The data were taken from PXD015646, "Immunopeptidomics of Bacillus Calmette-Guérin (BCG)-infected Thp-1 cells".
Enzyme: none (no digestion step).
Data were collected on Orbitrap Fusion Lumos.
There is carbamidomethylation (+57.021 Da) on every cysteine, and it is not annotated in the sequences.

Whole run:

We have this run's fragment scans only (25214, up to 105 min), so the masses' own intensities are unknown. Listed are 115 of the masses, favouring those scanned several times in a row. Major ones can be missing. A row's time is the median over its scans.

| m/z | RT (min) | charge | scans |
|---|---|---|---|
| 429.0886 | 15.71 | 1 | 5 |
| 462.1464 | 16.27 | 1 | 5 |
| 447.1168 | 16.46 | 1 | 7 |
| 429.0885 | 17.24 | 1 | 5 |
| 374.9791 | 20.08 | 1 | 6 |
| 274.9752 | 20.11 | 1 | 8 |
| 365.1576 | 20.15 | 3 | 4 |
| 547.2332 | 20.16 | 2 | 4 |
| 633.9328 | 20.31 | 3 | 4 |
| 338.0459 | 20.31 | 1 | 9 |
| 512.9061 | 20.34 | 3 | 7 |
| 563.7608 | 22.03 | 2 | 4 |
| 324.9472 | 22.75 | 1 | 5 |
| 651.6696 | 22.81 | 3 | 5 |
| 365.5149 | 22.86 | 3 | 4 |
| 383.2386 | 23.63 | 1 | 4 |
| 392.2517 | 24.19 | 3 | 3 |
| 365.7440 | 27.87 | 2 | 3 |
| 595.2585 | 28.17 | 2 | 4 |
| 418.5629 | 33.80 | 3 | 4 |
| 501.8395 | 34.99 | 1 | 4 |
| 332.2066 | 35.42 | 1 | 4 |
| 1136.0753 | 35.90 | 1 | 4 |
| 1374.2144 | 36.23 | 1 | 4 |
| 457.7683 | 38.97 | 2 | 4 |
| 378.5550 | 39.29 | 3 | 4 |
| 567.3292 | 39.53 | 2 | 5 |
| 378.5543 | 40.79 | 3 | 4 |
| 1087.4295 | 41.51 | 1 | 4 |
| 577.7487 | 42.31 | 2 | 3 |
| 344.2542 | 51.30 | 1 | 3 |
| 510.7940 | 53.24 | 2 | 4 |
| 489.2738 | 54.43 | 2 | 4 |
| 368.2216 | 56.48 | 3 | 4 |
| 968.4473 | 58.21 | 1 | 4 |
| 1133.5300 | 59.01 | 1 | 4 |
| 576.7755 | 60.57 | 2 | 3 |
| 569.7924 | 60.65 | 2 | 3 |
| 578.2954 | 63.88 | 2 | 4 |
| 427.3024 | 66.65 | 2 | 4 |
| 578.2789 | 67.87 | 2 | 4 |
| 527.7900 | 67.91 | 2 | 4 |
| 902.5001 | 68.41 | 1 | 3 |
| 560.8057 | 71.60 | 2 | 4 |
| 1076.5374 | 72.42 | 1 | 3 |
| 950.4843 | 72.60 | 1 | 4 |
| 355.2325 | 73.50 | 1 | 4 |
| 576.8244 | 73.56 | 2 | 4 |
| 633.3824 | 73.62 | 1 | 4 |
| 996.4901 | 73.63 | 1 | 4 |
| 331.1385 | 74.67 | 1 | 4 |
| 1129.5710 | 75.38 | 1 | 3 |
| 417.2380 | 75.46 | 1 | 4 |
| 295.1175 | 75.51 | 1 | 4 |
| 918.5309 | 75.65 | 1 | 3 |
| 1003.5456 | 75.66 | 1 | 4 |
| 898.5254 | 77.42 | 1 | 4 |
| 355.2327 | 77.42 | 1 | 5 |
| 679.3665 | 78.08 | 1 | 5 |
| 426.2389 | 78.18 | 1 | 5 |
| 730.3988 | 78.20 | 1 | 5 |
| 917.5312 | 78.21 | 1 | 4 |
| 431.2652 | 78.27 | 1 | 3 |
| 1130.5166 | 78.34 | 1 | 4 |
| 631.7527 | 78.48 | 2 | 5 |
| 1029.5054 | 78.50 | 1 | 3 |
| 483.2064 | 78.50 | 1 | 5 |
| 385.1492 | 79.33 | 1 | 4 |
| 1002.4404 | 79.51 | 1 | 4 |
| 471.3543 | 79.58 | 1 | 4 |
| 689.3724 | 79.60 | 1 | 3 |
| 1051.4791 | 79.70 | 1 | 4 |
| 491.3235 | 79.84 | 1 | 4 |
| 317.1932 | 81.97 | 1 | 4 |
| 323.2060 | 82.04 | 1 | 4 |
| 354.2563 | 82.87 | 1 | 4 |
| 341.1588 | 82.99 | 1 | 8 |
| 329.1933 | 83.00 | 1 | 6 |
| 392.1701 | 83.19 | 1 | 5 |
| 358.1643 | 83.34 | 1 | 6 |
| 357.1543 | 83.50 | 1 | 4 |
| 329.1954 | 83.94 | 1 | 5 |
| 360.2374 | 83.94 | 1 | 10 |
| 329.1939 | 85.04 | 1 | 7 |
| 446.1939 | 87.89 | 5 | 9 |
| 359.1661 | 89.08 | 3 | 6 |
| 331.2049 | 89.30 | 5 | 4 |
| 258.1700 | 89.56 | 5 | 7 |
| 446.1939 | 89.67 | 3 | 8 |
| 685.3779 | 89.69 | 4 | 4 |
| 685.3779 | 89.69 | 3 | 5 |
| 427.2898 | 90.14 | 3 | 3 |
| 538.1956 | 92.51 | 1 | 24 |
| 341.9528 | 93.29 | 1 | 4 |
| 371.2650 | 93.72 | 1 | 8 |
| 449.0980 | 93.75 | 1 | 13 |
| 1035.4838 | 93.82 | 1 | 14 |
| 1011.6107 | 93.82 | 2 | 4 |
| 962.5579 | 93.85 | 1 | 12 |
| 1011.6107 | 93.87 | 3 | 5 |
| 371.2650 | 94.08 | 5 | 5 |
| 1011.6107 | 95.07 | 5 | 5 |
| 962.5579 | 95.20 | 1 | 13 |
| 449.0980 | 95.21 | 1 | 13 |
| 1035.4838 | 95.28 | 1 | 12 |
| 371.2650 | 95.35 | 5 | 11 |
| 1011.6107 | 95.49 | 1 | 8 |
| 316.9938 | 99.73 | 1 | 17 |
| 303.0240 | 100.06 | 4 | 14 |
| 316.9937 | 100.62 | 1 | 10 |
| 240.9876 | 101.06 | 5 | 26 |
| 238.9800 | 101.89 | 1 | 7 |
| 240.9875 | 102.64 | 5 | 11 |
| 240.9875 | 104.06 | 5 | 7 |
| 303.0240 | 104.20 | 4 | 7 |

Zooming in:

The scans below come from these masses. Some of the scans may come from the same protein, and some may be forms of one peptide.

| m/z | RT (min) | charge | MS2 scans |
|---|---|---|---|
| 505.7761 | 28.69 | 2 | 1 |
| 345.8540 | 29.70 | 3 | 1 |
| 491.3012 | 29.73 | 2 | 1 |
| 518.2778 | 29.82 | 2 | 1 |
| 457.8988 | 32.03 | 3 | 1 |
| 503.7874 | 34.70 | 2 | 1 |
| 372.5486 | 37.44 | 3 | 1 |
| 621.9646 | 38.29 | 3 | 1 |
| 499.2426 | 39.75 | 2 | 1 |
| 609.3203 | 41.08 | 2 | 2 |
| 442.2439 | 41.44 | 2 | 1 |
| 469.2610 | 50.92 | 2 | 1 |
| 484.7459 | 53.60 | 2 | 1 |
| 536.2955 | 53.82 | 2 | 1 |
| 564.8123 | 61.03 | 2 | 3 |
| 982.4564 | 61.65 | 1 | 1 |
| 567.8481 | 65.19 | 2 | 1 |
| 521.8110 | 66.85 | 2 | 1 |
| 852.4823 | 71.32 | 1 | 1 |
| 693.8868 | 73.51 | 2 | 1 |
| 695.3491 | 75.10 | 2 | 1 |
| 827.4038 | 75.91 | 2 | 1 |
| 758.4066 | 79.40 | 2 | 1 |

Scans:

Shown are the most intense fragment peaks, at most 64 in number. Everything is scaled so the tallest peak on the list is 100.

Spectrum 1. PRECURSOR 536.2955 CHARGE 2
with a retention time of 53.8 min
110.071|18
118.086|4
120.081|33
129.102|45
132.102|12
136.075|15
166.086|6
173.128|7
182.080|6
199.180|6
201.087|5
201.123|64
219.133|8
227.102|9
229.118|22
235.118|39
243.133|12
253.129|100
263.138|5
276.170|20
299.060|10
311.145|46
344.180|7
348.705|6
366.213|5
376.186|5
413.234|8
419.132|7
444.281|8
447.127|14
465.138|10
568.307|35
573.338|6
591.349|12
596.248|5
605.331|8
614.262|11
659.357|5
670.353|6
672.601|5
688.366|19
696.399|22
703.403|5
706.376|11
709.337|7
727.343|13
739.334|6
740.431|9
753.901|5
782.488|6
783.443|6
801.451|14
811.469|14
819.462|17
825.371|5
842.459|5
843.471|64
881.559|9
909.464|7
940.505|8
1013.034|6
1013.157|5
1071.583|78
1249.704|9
Peak assignments:
253.129 y2 +PH
366.213 y3 +I
568.307 y5 +TT
696.399 y6 +K
348.705 y6++
843.471 y7 +F
229.118 b2 +DI
376.186 b3 +F
605.331 b5 +KT
706.376 b6 +T
819.462 b7 +I
235.118 y2-H2O
413.234 y7-H2O++
688.366 b6-H2O
801.451 b7-H2O
201.123 a2
1071.583 precursor
276.170 internal FK
444.281 internal KTTI
110.071 H immonium
120.081 F immonium
Best candidate: DIFKTTIPH
Conf.: very strong, 99%
From: Brefeldin A-inhibited guanine nucleotide-exchange protein 1 (ARFGEF1, Q9Y6D6, Homo sapiens) (or a close relative)

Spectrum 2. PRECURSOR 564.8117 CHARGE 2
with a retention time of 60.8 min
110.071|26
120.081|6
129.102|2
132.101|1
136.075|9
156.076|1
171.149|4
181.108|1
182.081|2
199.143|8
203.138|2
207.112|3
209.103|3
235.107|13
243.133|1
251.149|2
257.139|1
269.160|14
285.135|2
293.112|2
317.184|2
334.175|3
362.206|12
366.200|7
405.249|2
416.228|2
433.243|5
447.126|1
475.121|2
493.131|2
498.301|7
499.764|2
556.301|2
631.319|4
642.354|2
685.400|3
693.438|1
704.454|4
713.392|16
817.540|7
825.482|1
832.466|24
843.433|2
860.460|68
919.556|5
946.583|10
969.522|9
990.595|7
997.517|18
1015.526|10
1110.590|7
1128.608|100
Peak assignments:
132.101 y1 +L
269.160 y2 +H
416.228 y3 +F
631.319 y6 +SGA
498.301 b4
642.354 b6 +SG
713.392 b7 +A
860.460 b8 +F
997.517 b9 +H
251.149 y2-H2O
843.433 b8-NH3
685.400 a7
832.466 a8
969.522 a9
556.301 precursor-NH3++
1128.608 precursor
110.071 H immonium
120.081 F immonium
Best candidate: RLLDSGAFHL
Conf.: very strong, 99%
From: Adenylyltransferase and sulfurtransferase MOCS3 (MOCS3, O95396, Homo sapiens)
Probable second peptide in the scan: HAIRLLLEY, charge 2, m/z 564.33; its peaks: y1 182.081, b2 209.103, b6 704.454, b7 817.540, y7 919.556, b8 946.583, y8 990.595

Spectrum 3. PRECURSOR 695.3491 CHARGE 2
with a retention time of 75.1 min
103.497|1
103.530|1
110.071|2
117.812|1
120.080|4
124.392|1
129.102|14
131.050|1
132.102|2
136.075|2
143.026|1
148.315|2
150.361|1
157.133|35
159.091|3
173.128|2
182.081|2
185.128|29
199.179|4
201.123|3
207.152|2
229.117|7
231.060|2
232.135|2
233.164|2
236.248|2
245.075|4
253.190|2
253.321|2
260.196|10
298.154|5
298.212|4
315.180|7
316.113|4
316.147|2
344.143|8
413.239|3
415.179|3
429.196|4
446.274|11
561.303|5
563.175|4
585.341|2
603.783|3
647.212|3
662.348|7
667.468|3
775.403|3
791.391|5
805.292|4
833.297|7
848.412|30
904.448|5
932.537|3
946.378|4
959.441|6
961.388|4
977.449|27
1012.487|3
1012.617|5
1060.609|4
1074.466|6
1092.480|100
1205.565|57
Peak assignments:
132.102 y1 +L
260.196 y2 +K
446.274 y3 +W
561.303 y4 +D
662.348 y5 +T
791.391 y6 +E
848.412 y7 +G
977.449 y8 +E
1092.480 y9 +D
1205.565 y10 +I
185.128 b2 +AL
298.212 b3 +I
413.239 b4 +D
959.441 y8-H2O
1074.466 y9-H2O
157.133 a2
201.123 internal ID-CO
229.117 internal ID
245.075 internal DE
315.180 internal WK
316.113 internal EGE
415.179 internal IDEG
159.091 W immonium
Best candidate: ALIDEGETDWKL
Conf.: very strong, 99%
From: Inorganic pyrophosphatase 2, mitochondrial (PPA2, Q9H2U2, Homo sapiens)

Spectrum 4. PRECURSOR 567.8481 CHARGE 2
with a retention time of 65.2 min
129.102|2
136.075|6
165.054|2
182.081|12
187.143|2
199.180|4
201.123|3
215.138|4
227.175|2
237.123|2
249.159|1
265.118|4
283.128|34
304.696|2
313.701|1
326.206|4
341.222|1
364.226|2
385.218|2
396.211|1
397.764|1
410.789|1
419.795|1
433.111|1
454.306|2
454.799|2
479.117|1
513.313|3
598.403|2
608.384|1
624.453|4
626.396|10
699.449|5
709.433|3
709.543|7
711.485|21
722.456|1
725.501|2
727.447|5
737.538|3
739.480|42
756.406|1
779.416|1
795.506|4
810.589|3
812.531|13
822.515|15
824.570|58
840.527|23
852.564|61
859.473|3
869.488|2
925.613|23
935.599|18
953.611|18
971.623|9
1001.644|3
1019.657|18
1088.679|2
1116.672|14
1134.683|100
Peak assignments:
182.081 y1 +Y
283.128 y2 +T
396.211 y3 +I
1019.657 y8
385.218 b3 +DLR
513.313 b4 +K
626.396 b5 +I
313.701 b5++
739.480 b6 +L
852.564 b7 +I
953.611 b8 +T
265.118 y2-H2O
1001.644 y8-H2O
608.384 b5-H2O
304.696 b5-H2O++
722.456 b6-NH3
935.599 b8-H2O
201.123 a2
598.403 a5
711.485 a6
824.570 a7
925.613 a8
1134.683 precursor
187.143 internal IT-CO
199.180 internal IL-CO
215.138 internal IT
227.175 internal IL
136.075 Y immonium
Best candidate: DLRKILITY
Conf.: very strong, 99%
From: Pecanex-like protein 3 (PCNX3, Q9H6A9, Homo sapiens)

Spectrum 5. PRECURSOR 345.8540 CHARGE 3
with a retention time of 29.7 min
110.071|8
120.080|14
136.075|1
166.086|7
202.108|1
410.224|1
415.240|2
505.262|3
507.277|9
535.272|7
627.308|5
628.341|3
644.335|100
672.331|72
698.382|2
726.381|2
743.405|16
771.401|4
Peak assignments:
166.086 y1 +F
535.272 b5
672.331 b6 +H
771.401 b7 +V
507.277 a5
644.335 a6
743.405 a7
110.071 H immonium
120.080 F immonium
Best candidate: HGRSPHVVF
Conf.: strong, 95%
From: Obscurin-like protein 1 (OBSL1, O75147, Homo sapiens)

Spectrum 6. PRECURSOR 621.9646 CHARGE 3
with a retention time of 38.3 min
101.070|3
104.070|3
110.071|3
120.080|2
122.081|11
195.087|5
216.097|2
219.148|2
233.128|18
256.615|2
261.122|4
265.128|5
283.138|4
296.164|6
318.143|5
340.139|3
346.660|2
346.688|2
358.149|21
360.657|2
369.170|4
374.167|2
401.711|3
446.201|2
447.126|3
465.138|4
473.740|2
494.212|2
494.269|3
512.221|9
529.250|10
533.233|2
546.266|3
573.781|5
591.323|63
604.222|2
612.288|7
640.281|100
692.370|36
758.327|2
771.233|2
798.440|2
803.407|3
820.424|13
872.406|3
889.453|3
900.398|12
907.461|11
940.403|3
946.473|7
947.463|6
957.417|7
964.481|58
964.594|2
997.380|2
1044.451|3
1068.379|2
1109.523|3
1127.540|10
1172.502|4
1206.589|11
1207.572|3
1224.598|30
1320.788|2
Peak assignments:
692.370 y6
820.424 y8 +AG
907.461 y9 +S
216.097 b3 +AGS
612.288 b7
957.417 b10 +MDV
1044.451 b11 +S
1172.502 b13 +AG
803.407 y8-NH3
889.453 y9-H2O
101.070 a2
120.080 F immonium
Best candidate: AGSAPVEMDVSAGFDVAQL
Conf.: strong, 90%
From: O-succinylbenzoic acid--CoA ligase (A5628_21775, A0A853M9V8, Mycobacterium colombiense)

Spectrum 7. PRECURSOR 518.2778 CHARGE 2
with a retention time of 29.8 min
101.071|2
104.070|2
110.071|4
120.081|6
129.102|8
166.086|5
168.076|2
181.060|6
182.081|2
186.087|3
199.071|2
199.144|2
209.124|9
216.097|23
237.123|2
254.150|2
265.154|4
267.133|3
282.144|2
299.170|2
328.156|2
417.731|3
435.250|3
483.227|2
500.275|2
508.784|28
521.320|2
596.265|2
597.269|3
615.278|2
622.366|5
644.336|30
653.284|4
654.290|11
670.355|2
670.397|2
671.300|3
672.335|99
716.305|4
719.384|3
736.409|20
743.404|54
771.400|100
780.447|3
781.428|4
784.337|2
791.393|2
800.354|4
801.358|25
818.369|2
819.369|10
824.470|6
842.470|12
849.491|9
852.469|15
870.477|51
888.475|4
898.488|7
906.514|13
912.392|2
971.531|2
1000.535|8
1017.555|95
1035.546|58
The same neutral mass as scan 5, in a different charge state and at about the same time. Shared peaks include that scan's b6, b7 and y1.
Peak assignments:
166.086 y1 +F
265.154 y2 +V
898.488 y8
672.335 b6
771.400 b7 +V
870.477 b8 +V
328.156 b6-NH3++
644.336 a6
743.404 a7
842.470 a8
1035.546 precursor
110.071 H immonium
120.081 F immonium
Best candidate: HGRSPHVVF
Conf.: strong, 90%
From: Obscurin-like protein 1 (OBSL1, O75147, Homo sapiens)

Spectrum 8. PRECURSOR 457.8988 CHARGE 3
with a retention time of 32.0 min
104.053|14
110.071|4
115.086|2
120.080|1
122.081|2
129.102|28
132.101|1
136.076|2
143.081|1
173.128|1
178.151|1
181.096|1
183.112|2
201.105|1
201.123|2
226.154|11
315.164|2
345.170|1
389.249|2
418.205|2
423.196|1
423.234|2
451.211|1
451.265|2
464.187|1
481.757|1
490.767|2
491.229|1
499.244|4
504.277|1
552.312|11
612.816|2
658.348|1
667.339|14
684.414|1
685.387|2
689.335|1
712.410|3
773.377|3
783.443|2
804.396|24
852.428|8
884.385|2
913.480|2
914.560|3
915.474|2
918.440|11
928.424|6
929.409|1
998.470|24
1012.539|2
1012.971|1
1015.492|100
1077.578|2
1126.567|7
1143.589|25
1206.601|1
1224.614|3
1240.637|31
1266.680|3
Peak assignments:
451.265 y3 +LRY
552.312 y4 +T
667.339 y5 +D
804.396 y6 +H
918.440 y7 +N
1015.492 y8 +P
1143.589 y9 +K
1240.637 y10 +P
451.211 y7-NH3++
998.470 y8-NH3
499.244 y8-H2O++
1126.567 y9-NH3
201.105 a2
226.154 internal PK
464.187 internal PNHD
689.335 internal PKPNHD
104.053 M immonium
110.071 H immonium
136.076 Y immonium
Best candidate: MPKPNHDTLRY
Conf.: very strong, 99%
From: Rho GTPase-activating protein 9 (ARHGAP9, Q9BRR9, Homo sapiens)

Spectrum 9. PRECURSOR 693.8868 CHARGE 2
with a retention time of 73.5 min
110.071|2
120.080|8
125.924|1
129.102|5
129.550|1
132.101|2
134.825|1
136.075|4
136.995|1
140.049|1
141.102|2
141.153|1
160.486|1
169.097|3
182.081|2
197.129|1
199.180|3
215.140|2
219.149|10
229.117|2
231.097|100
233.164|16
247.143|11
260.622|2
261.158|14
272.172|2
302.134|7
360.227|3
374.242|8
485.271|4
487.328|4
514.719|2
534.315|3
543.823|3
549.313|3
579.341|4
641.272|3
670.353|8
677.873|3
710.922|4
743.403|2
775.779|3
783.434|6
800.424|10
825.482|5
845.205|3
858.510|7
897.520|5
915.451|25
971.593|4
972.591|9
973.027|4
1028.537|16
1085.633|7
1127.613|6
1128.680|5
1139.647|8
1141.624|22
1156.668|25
Peak assignments:
231.097 y2 +PD
302.134 y3 +A
261.158 b2 +FL
374.242 b3 +L
487.328 b4 +L
858.510 b8
971.593 b9 +I
1085.633 b10 +N
1156.668 b11 +A
534.315 b10-H2O++
1139.647 b11-NH3
233.164 a2
1128.680 a11
141.102 internal AP-CO
169.097 internal AP
229.117 internal DI
120.080 F immonium
Best candidate: FLLLKGADINAPD
Conf.: very strong, 99%
From: Myotrophin (MTPN, P58546, Homo sapiens)

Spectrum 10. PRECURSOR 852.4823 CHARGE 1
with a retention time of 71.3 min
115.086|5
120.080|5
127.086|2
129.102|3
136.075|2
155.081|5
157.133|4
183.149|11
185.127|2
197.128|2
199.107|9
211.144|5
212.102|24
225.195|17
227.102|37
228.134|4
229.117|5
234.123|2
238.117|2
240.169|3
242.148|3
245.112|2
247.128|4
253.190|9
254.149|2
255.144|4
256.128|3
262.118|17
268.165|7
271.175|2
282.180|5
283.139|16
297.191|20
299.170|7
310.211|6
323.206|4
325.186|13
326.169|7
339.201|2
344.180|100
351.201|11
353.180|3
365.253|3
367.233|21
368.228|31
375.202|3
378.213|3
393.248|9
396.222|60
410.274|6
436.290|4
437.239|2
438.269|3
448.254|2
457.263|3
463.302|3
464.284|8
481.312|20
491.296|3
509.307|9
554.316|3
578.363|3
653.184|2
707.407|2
Peak assignments:
247.128 y2 +DL
344.180 y3 +P
457.263 y4 +L
185.127 b2 +IA
242.148 b3 +G
339.201 b4 +P
396.222 b5 +G
509.307 b6 +L
229.117 y2-H2O
326.169 y3-H2O
378.213 b5-H2O
491.296 b6-H2O
157.133 a2
368.228 a5
481.312 a6
212.102 internal GPG
268.165 internal PGL
283.139 internal AGPG
325.186 internal GPGL
Best candidate: IAGPGLPDL
Conf.: weak, 50%
Also possible: NAIPIPDL (weak, 45%)
More than one sequence is compatible with the scan.
From: Transmembrane O-methyltransferase (TOMT, Q8WZ04, Homo sapiens), if the peptide is right

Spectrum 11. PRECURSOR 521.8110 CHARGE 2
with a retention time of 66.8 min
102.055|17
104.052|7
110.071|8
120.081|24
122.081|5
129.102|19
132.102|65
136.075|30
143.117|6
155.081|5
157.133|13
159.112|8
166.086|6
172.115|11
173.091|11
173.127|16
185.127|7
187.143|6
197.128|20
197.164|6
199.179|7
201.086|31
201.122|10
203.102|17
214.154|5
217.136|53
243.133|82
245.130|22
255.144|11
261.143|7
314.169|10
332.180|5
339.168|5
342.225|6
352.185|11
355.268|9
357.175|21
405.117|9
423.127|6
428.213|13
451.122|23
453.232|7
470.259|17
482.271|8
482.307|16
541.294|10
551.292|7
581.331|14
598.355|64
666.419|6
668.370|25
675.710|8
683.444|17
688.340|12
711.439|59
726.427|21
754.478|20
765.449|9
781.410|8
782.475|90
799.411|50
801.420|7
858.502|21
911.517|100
Peak assignments:
132.102 y1 +L
261.143 y2 +E
332.180 y3 +A
688.340 y6 +NEL
355.268 b3 +KIL
598.355 b5 +NE
711.439 b6 +L
782.475 b7 +A
911.517 b8 +E
243.133 y2-H2O
314.169 y3-H2O
581.331 b5-NH3
765.449 b7-NH3
683.444 a6
754.478 a7
157.133 internal LA-CO
173.091 internal AE-CO
185.127 internal LA
201.086 internal AE
339.168 internal LNE-H2O
357.175 internal LNE
428.213 internal NELA
470.259 internal ILNE
102.055 E immonium
Best candidate: KILNELAEL
Conf.: very strong, 99%
From: Protein diaphanous homolog 2 (DIAPH2, O60879, Homo sapiens)

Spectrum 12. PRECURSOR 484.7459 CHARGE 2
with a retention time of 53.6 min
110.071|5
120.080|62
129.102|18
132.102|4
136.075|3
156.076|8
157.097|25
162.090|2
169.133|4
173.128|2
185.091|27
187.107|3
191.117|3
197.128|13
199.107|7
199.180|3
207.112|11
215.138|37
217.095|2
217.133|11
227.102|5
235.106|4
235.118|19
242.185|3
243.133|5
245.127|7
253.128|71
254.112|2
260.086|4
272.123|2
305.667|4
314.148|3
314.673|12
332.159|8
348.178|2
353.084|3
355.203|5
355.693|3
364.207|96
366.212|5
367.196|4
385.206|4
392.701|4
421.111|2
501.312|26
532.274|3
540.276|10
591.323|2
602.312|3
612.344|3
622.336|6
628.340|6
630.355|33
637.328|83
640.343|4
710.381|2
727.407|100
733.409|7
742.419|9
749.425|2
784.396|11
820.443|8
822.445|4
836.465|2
Peak assignments:
156.076 y1 +H
253.128 y2 +P
366.212 y3 +I
540.276 y5 +SS
637.328 y6 +P
784.396 y7 +F
392.701 y7++
185.091 b2 +SP
332.159 b3 +F
235.118 y2-H2O
314.148 b3-H2O
157.097 a2
254.112 internal PSS-H2O
272.123 internal PSS
385.206 internal PSSI
110.071 H immonium
120.080 F immonium
Best candidate: SPFPSSIPH
Conf.: very strong, 99%
From: Dymeclin (DYM, Q7RTS9, Homo sapiens)

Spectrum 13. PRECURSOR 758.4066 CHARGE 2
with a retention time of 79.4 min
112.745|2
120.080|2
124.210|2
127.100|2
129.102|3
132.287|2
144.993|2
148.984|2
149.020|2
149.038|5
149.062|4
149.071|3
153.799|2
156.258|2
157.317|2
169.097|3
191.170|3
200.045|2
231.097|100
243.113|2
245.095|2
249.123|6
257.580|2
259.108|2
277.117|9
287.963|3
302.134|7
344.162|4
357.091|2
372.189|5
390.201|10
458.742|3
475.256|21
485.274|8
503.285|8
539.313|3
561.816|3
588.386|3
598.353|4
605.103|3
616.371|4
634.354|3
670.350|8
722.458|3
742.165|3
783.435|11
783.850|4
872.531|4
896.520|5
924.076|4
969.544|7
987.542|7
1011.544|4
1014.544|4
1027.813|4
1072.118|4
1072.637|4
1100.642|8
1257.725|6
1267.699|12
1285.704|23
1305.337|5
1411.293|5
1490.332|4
Compared with scan 9, the neutral mass is about 129.04 Da heavier. Shared peaks include that scan's y2 and y3. Shifted by that mass: scan 9's b2 to 390.201 (b3 here), b3 to 503.285 (b4 here), b4 to 616.371 (b5 here), b8 to 987.542 (b9 here), b9 to 1100.642 (b10 here).
Peak assignments:
231.097 y2 +PD
302.134 y3 +A
277.117 b2 +EF
390.201 b3 +L
503.285 b4 +L
616.371 b5 +L
872.531 b8 +KGA
987.542 b9 +D
1100.642 b10 +I
1285.704 b12 +NA
259.108 b2-H2O
372.189 b3-H2O
485.274 b4-H2O
598.353 b5-H2O
969.544 b9-H2O
1267.699 b12-H2O
634.354 b12-H2O++
249.123 a2
1072.637 a10
169.097 internal AP
120.080 F immonium
Best candidate: EFLLLKGADINAPD
Conf.: very strong, 99%
From: Myotrophin (MTPN, P58546, Homo sapiens)

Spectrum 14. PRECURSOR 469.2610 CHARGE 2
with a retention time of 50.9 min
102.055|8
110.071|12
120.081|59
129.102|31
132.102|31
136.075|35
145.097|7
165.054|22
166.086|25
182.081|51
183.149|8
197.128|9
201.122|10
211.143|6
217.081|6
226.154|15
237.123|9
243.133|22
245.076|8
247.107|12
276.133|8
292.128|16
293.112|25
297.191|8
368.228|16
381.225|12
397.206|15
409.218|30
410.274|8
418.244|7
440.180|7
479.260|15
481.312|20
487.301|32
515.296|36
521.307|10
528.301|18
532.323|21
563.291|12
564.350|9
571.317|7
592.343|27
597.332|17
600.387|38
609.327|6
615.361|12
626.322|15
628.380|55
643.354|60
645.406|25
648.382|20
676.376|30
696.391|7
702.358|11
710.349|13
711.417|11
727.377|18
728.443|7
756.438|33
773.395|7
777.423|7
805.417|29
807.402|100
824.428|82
Peak assignments:
182.081 y1 +Y
727.377 y6
824.428 y7 +P
211.143 b2 +LP
410.274 b4 +KA
481.312 b5 +A
628.380 b6 +F
756.438 b7 +Q
292.128 y2-H2O
293.112 y2-NH3
440.180 y3-NH3
710.349 y6-NH3
807.402 y7-NH3
197.128 b4-NH3++
183.149 a2
600.387 a6
728.443 a7
297.191 internal PKA
368.228 internal PKAA
418.244 internal KAAF
515.296 internal PKAAF
643.354 internal PKAAFQ
120.081 F immonium
136.075 Y immonium
Best candidate: LPKAAFQY
Conf.: very strong, 99%
From: Protein Red (IK, Q13123, Homo sapiens)

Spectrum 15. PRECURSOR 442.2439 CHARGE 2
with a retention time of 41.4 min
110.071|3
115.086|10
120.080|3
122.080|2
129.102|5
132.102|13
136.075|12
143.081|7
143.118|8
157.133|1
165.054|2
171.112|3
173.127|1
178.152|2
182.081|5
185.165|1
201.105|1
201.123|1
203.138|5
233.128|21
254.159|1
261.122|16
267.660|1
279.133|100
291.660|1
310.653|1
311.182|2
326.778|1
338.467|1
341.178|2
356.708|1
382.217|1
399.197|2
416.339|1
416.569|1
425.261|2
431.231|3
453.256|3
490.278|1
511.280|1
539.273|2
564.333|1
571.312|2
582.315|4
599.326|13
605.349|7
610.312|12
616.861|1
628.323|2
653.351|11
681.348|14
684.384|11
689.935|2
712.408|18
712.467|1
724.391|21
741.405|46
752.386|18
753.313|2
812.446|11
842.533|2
Peak assignments:
132.102 y1 +L
203.138 y2 +A
431.231 y4 +PM
684.384 y6 +PR
741.405 y7 +G
812.446 y8 +A
143.081 b2 +AA
453.256 b5 +GPR
681.348 b7 +PM
341.178 b7++
752.386 b8 +A
115.086 a2
425.261 a5
653.351 a7
724.391 a8
311.182 internal GPR
382.217 internal AGPR
Best candidate: AAGPRPMAL
Conf.: very strong, 99%
From: RNA-binding protein 42 (RBM42, Q9BTD8, Homo sapiens)

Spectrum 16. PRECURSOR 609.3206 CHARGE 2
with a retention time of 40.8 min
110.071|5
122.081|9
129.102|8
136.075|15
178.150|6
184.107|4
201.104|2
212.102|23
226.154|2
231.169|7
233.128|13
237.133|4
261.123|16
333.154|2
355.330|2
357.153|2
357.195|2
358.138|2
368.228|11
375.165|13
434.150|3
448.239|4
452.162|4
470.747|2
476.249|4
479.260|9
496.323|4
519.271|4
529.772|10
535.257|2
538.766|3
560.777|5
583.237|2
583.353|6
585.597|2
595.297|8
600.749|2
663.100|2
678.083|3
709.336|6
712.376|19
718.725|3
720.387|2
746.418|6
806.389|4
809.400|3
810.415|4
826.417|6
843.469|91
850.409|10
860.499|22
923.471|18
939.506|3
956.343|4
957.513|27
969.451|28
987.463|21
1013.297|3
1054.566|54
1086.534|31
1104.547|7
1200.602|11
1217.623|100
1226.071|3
Peak assignments:
231.169 y2 +VL
368.228 y3 +H
496.323 y4 +K
583.353 y5 +S
746.418 y6 +Y
843.469 y7 +P
957.513 y8 +N
479.260 y8++
1054.566 y9 +P
261.123 b2 +YP
375.165 b3 +N
850.409 b7
987.463 b8 +H
1086.534 b9 +V
939.506 y8-H2O
470.747 y8-NH3++
519.271 y9-NH3++
357.153 b3-H2O
358.138 b3-NH3
969.451 b8-H2O
535.257 b9-NH3++
233.128 a2
1217.623 precursor
184.107 internal PN-CO
212.102 internal PN
237.133 internal HV
476.249 internal PYSK
712.376 internal PYSKHV
110.071 H immonium
136.075 Y immonium
Best candidate: YPNPYSKHVL
Conf.: very strong, 99%
From: PRELI domain-containing protein 1, mitochondrial (PRELID1, Q9Y255, Homo sapiens)

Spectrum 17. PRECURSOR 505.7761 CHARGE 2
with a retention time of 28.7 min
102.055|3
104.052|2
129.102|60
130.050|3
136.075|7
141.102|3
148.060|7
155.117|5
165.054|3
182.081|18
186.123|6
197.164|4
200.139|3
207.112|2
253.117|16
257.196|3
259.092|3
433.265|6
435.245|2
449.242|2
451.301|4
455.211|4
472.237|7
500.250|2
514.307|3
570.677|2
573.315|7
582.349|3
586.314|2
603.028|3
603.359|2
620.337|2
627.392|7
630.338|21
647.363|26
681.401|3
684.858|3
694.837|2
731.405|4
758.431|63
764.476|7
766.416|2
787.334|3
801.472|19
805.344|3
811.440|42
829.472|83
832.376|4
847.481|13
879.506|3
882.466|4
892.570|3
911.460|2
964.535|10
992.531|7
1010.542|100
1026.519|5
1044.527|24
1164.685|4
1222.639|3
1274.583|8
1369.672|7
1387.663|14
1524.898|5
Peak assignments:
182.081 y1 +Y
253.117 y2 +A
766.416 y7
879.506 y8 +L
573.315 b5
630.338 b6 +G
758.431 b7 +K
829.472 b8 +A
801.472 a8
1010.542 precursor
104.052 M immonium
136.075 Y immonium
Best candidate: MLRATGKAY
Conf.: very strong, 99%
From: Zyxin (ZYX, Q15942, Homo sapiens)

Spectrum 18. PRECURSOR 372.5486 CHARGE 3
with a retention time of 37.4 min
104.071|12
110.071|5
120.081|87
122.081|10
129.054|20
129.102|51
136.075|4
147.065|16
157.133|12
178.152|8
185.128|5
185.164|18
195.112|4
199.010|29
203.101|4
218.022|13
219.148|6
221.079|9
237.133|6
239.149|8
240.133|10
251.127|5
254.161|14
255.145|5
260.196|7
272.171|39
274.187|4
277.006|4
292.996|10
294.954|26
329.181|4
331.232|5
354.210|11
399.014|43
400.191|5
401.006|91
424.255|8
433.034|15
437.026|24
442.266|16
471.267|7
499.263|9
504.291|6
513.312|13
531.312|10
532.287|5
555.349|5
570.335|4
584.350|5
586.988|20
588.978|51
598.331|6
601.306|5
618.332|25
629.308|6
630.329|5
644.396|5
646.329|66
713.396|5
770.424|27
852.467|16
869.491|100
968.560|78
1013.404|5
Peak assignments:
274.187 y2 +RV
584.350 y5 +NVP
713.396 y6 +E
869.491 y7 +R
968.560 y8 +V
532.287 b4
646.329 b5 +N
354.210 y3-NH3
852.467 y7-NH3
629.308 b5-NH3
219.148 a2
504.291 a4
618.332 a5
400.191 internal REN
499.263 internal VREN
120.081 F immonium
Best candidate: FVRENVPRV
Conf.: very strong, 99%
From: Sterol O-acyltransferase 1 (SOAT1, P35610, Homo sapiens)

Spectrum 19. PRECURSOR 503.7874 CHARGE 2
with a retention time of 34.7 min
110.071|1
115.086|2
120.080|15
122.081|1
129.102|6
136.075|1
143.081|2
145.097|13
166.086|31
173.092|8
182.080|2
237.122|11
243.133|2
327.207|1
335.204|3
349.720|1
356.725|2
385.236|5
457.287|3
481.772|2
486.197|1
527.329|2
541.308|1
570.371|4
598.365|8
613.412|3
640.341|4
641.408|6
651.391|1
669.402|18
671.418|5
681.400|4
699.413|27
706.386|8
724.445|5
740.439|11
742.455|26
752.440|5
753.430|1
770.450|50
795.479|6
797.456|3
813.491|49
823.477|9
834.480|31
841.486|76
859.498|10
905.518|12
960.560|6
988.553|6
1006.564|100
Peak assignments:
166.086 y1 +F
237.122 y2 +A
706.386 y6
834.480 y7 +K
905.518 y8 +A
173.092 b2 +TA
770.450 b7
841.486 b8 +A
640.341 b6-NH3
752.440 b7-H2O
753.430 b7-NH3
823.477 b8-H2O
145.097 a2
742.455 a7
813.491 a8
1006.564 precursor
120.080 F immonium
Best candidate: TAKEARIAF
Conf.: strong, 90%
From: 4-hydroxy-2-oxovalerate aldolase (hsaF, A0A2I7WCV4, Mycobacterium tuberculosis)

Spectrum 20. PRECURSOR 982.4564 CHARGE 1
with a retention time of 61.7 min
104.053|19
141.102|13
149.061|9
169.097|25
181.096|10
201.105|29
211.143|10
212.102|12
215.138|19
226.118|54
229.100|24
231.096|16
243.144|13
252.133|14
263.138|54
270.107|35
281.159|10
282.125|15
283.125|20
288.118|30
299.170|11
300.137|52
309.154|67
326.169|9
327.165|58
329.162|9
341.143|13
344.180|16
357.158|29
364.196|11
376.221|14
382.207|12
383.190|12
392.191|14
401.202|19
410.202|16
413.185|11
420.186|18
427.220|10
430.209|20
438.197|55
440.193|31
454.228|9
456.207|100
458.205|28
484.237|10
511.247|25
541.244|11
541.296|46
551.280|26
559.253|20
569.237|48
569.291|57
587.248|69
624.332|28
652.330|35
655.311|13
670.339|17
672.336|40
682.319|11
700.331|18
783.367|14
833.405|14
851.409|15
Peak assignments:
283.125 y2 +TY
851.409 y8
229.100 b2 +MP
300.137 b3 +A
357.158 b4 +G
458.205 b5 +T
587.248 b6 +E
700.331 b7 +L
833.405 y8-H2O
440.193 b5-H2O
569.237 b6-H2O
682.319 b7-H2O
783.367 b8-H2O
201.105 a2
329.162 a4
430.209 a5
559.253 a6
672.336 a7
226.118 internal PAG
270.107 internal GTE-H2O
288.118 internal GTE
326.169 internal TEL-H2O
327.165 internal PAGT
344.180 internal TEL
401.202 internal GTEL
456.207 internal PAGTE
569.291 internal PAGTEL
104.053 M immonium
Best candidate: MPAGTELTY
Conf.: very strong, 99%
From: Histone-lysine N-methyltransferase ASH1L (ASH1L, Q9NR48, Homo sapiens)

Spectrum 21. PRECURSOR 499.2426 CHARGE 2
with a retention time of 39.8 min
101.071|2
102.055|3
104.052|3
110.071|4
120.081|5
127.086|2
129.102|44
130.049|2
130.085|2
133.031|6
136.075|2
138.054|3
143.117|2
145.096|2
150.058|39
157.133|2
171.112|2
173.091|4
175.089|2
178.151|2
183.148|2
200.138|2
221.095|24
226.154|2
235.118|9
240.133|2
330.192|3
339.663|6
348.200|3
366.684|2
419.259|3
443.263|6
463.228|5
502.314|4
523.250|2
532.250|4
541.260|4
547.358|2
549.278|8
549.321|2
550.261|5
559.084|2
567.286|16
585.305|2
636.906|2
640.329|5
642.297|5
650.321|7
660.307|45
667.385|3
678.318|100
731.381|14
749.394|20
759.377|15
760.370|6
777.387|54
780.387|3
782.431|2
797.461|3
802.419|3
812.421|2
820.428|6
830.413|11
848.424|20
Peak assignments:
150.058 y1 +M
221.095 y2 +A
235.118 b2 +HP
348.200 b3 +I
463.228 b4 +D
550.261 b5 +S
678.318 b6 +Q
339.663 b6++
777.387 b7 +V
848.424 b8 +A
330.192 b3-H2O
532.250 b5-H2O
660.307 b6-H2O
759.377 b7-H2O
830.413 b8-H2O
650.321 a6
749.394 a7
820.428 a8
143.117 internal VA-CO
171.112 internal VA
541.260 internal PIDSQ
640.329 internal PIDSQV
101.071 Q immonium
104.052 M immonium
110.071 H immonium
Best candidate: HPIDSQVAM
Conf.: very strong, 99%
From: Protein diaphanous homolog 2 (DIAPH2, O60879, Homo sapiens)

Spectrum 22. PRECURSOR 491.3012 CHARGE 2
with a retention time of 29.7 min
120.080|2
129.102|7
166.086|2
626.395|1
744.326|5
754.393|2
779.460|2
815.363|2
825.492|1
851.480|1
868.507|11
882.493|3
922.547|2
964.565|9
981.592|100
Peak assignments:
626.395 y6
825.492 y8 +AQ
779.460 b7
981.592 precursor
Best candidate: RAQPAVRAL
Conf.: strong, 90%
From: Zyxin (ZYX, Q15942, Homo sapiens)

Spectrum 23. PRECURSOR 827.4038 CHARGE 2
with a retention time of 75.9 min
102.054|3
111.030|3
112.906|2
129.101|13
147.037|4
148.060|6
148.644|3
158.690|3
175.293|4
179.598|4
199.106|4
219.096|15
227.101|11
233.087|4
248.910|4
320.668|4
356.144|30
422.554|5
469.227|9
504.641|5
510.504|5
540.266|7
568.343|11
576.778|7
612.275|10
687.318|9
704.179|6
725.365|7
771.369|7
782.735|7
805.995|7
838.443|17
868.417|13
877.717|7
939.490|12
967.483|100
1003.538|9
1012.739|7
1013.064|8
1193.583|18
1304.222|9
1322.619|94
Peak assignments:
148.060 y1 +E
219.096 y2 +A
687.318 y6
612.275 b5
725.365 b6 +I
838.443 b7 +L
967.483 b8 +E
1193.583 b10 +PE
1322.619 b11 +E
939.490 a8
199.106 internal EP-CO
227.101 internal EP
356.144 internal EPE
469.227 internal LEPE
540.266 internal PEELA
102.054 E immonium
Best candidate: VPHYDILEPEELAE
Conf.: very strong, 99%
From: Protein mono-ADP-ribosyltransferase PARP10 (PARP10, Q53GL7, Homo sapiens)

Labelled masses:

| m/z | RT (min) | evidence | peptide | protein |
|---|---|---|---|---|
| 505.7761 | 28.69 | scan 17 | MLRATGKAY | ZYX |
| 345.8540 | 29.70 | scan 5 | HGRSPHVVF | OBSL1 |
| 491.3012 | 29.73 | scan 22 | RAQPAVRAL | ZYX |
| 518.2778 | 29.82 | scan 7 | HGRSPHVVF | OBSL1 |
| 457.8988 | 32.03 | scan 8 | MPKPNHDTLRY | ARHGAP9 |
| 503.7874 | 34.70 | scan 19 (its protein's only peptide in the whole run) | TAKEARIAF | hsaF (rests on one peptide) |
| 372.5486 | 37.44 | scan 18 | FVRENVPRV | SOAT1 |
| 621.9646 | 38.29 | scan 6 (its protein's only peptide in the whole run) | AGSAPVEMDVSAGFDVAQL | O-succinylbenzoic acid--CoA ligase (A0A853M9V8) (rests on one peptide) |
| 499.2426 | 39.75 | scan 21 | HPIDSQVAM | DIAPH2 |
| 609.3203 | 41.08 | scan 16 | YPNPYSKHVL | PRELID1 |
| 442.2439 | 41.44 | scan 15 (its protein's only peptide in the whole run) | AAGPRPMAL | RBM42 (rests on one peptide) |
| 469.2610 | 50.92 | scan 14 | LPKAAFQY | IK |
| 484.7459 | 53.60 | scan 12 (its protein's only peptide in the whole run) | SPFPSSIPH | DYM (rests on one peptide) |
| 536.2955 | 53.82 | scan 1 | DIFKTTIPH | ARFGEF1 (or a close relative) |
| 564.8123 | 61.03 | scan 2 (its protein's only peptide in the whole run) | RLLDSGAFHL | MOCS3 (rests on one peptide) |
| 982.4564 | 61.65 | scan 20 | MPAGTELTY | ASH1L |
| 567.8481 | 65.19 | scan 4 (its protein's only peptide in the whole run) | DLRKILITY | PCNX3 (rests on one peptide) |
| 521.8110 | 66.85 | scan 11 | KILNELAEL | DIAPH2 |
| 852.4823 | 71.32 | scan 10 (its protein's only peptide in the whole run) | IAGPGLPDL (uncertain) | TOMT, if the peptide is right (rests on one peptide) |
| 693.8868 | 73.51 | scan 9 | FLLLKGADINAPD | MTPN |
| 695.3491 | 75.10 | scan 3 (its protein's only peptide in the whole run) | ALIDEGETDWKL | PPA2 (rests on one peptide) |
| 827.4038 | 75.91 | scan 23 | VPHYDILEPEELAE | PARP10 |
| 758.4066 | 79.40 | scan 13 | EFLLLKGADINAPD | MTPN |

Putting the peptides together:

- Scans 9 and 13: 2 peptides of Myotrophin (MTPN, P58546, Homo sapiens). These scans cover residues 52-65 of its 118 residues.
- Scans 11 and 21: 2 peptides of Protein diaphanous homolog 2 (DIAPH2, O60879, Homo sapiens). These scans cover residues 76-84 and 759-767 of its 1101 residues.
- Scans 17 and 22: 2 peptides of Zyxin (ZYX, Q15942, Homo sapiens). These scans cover residues 393-401 and 455-463 of its 572 residues.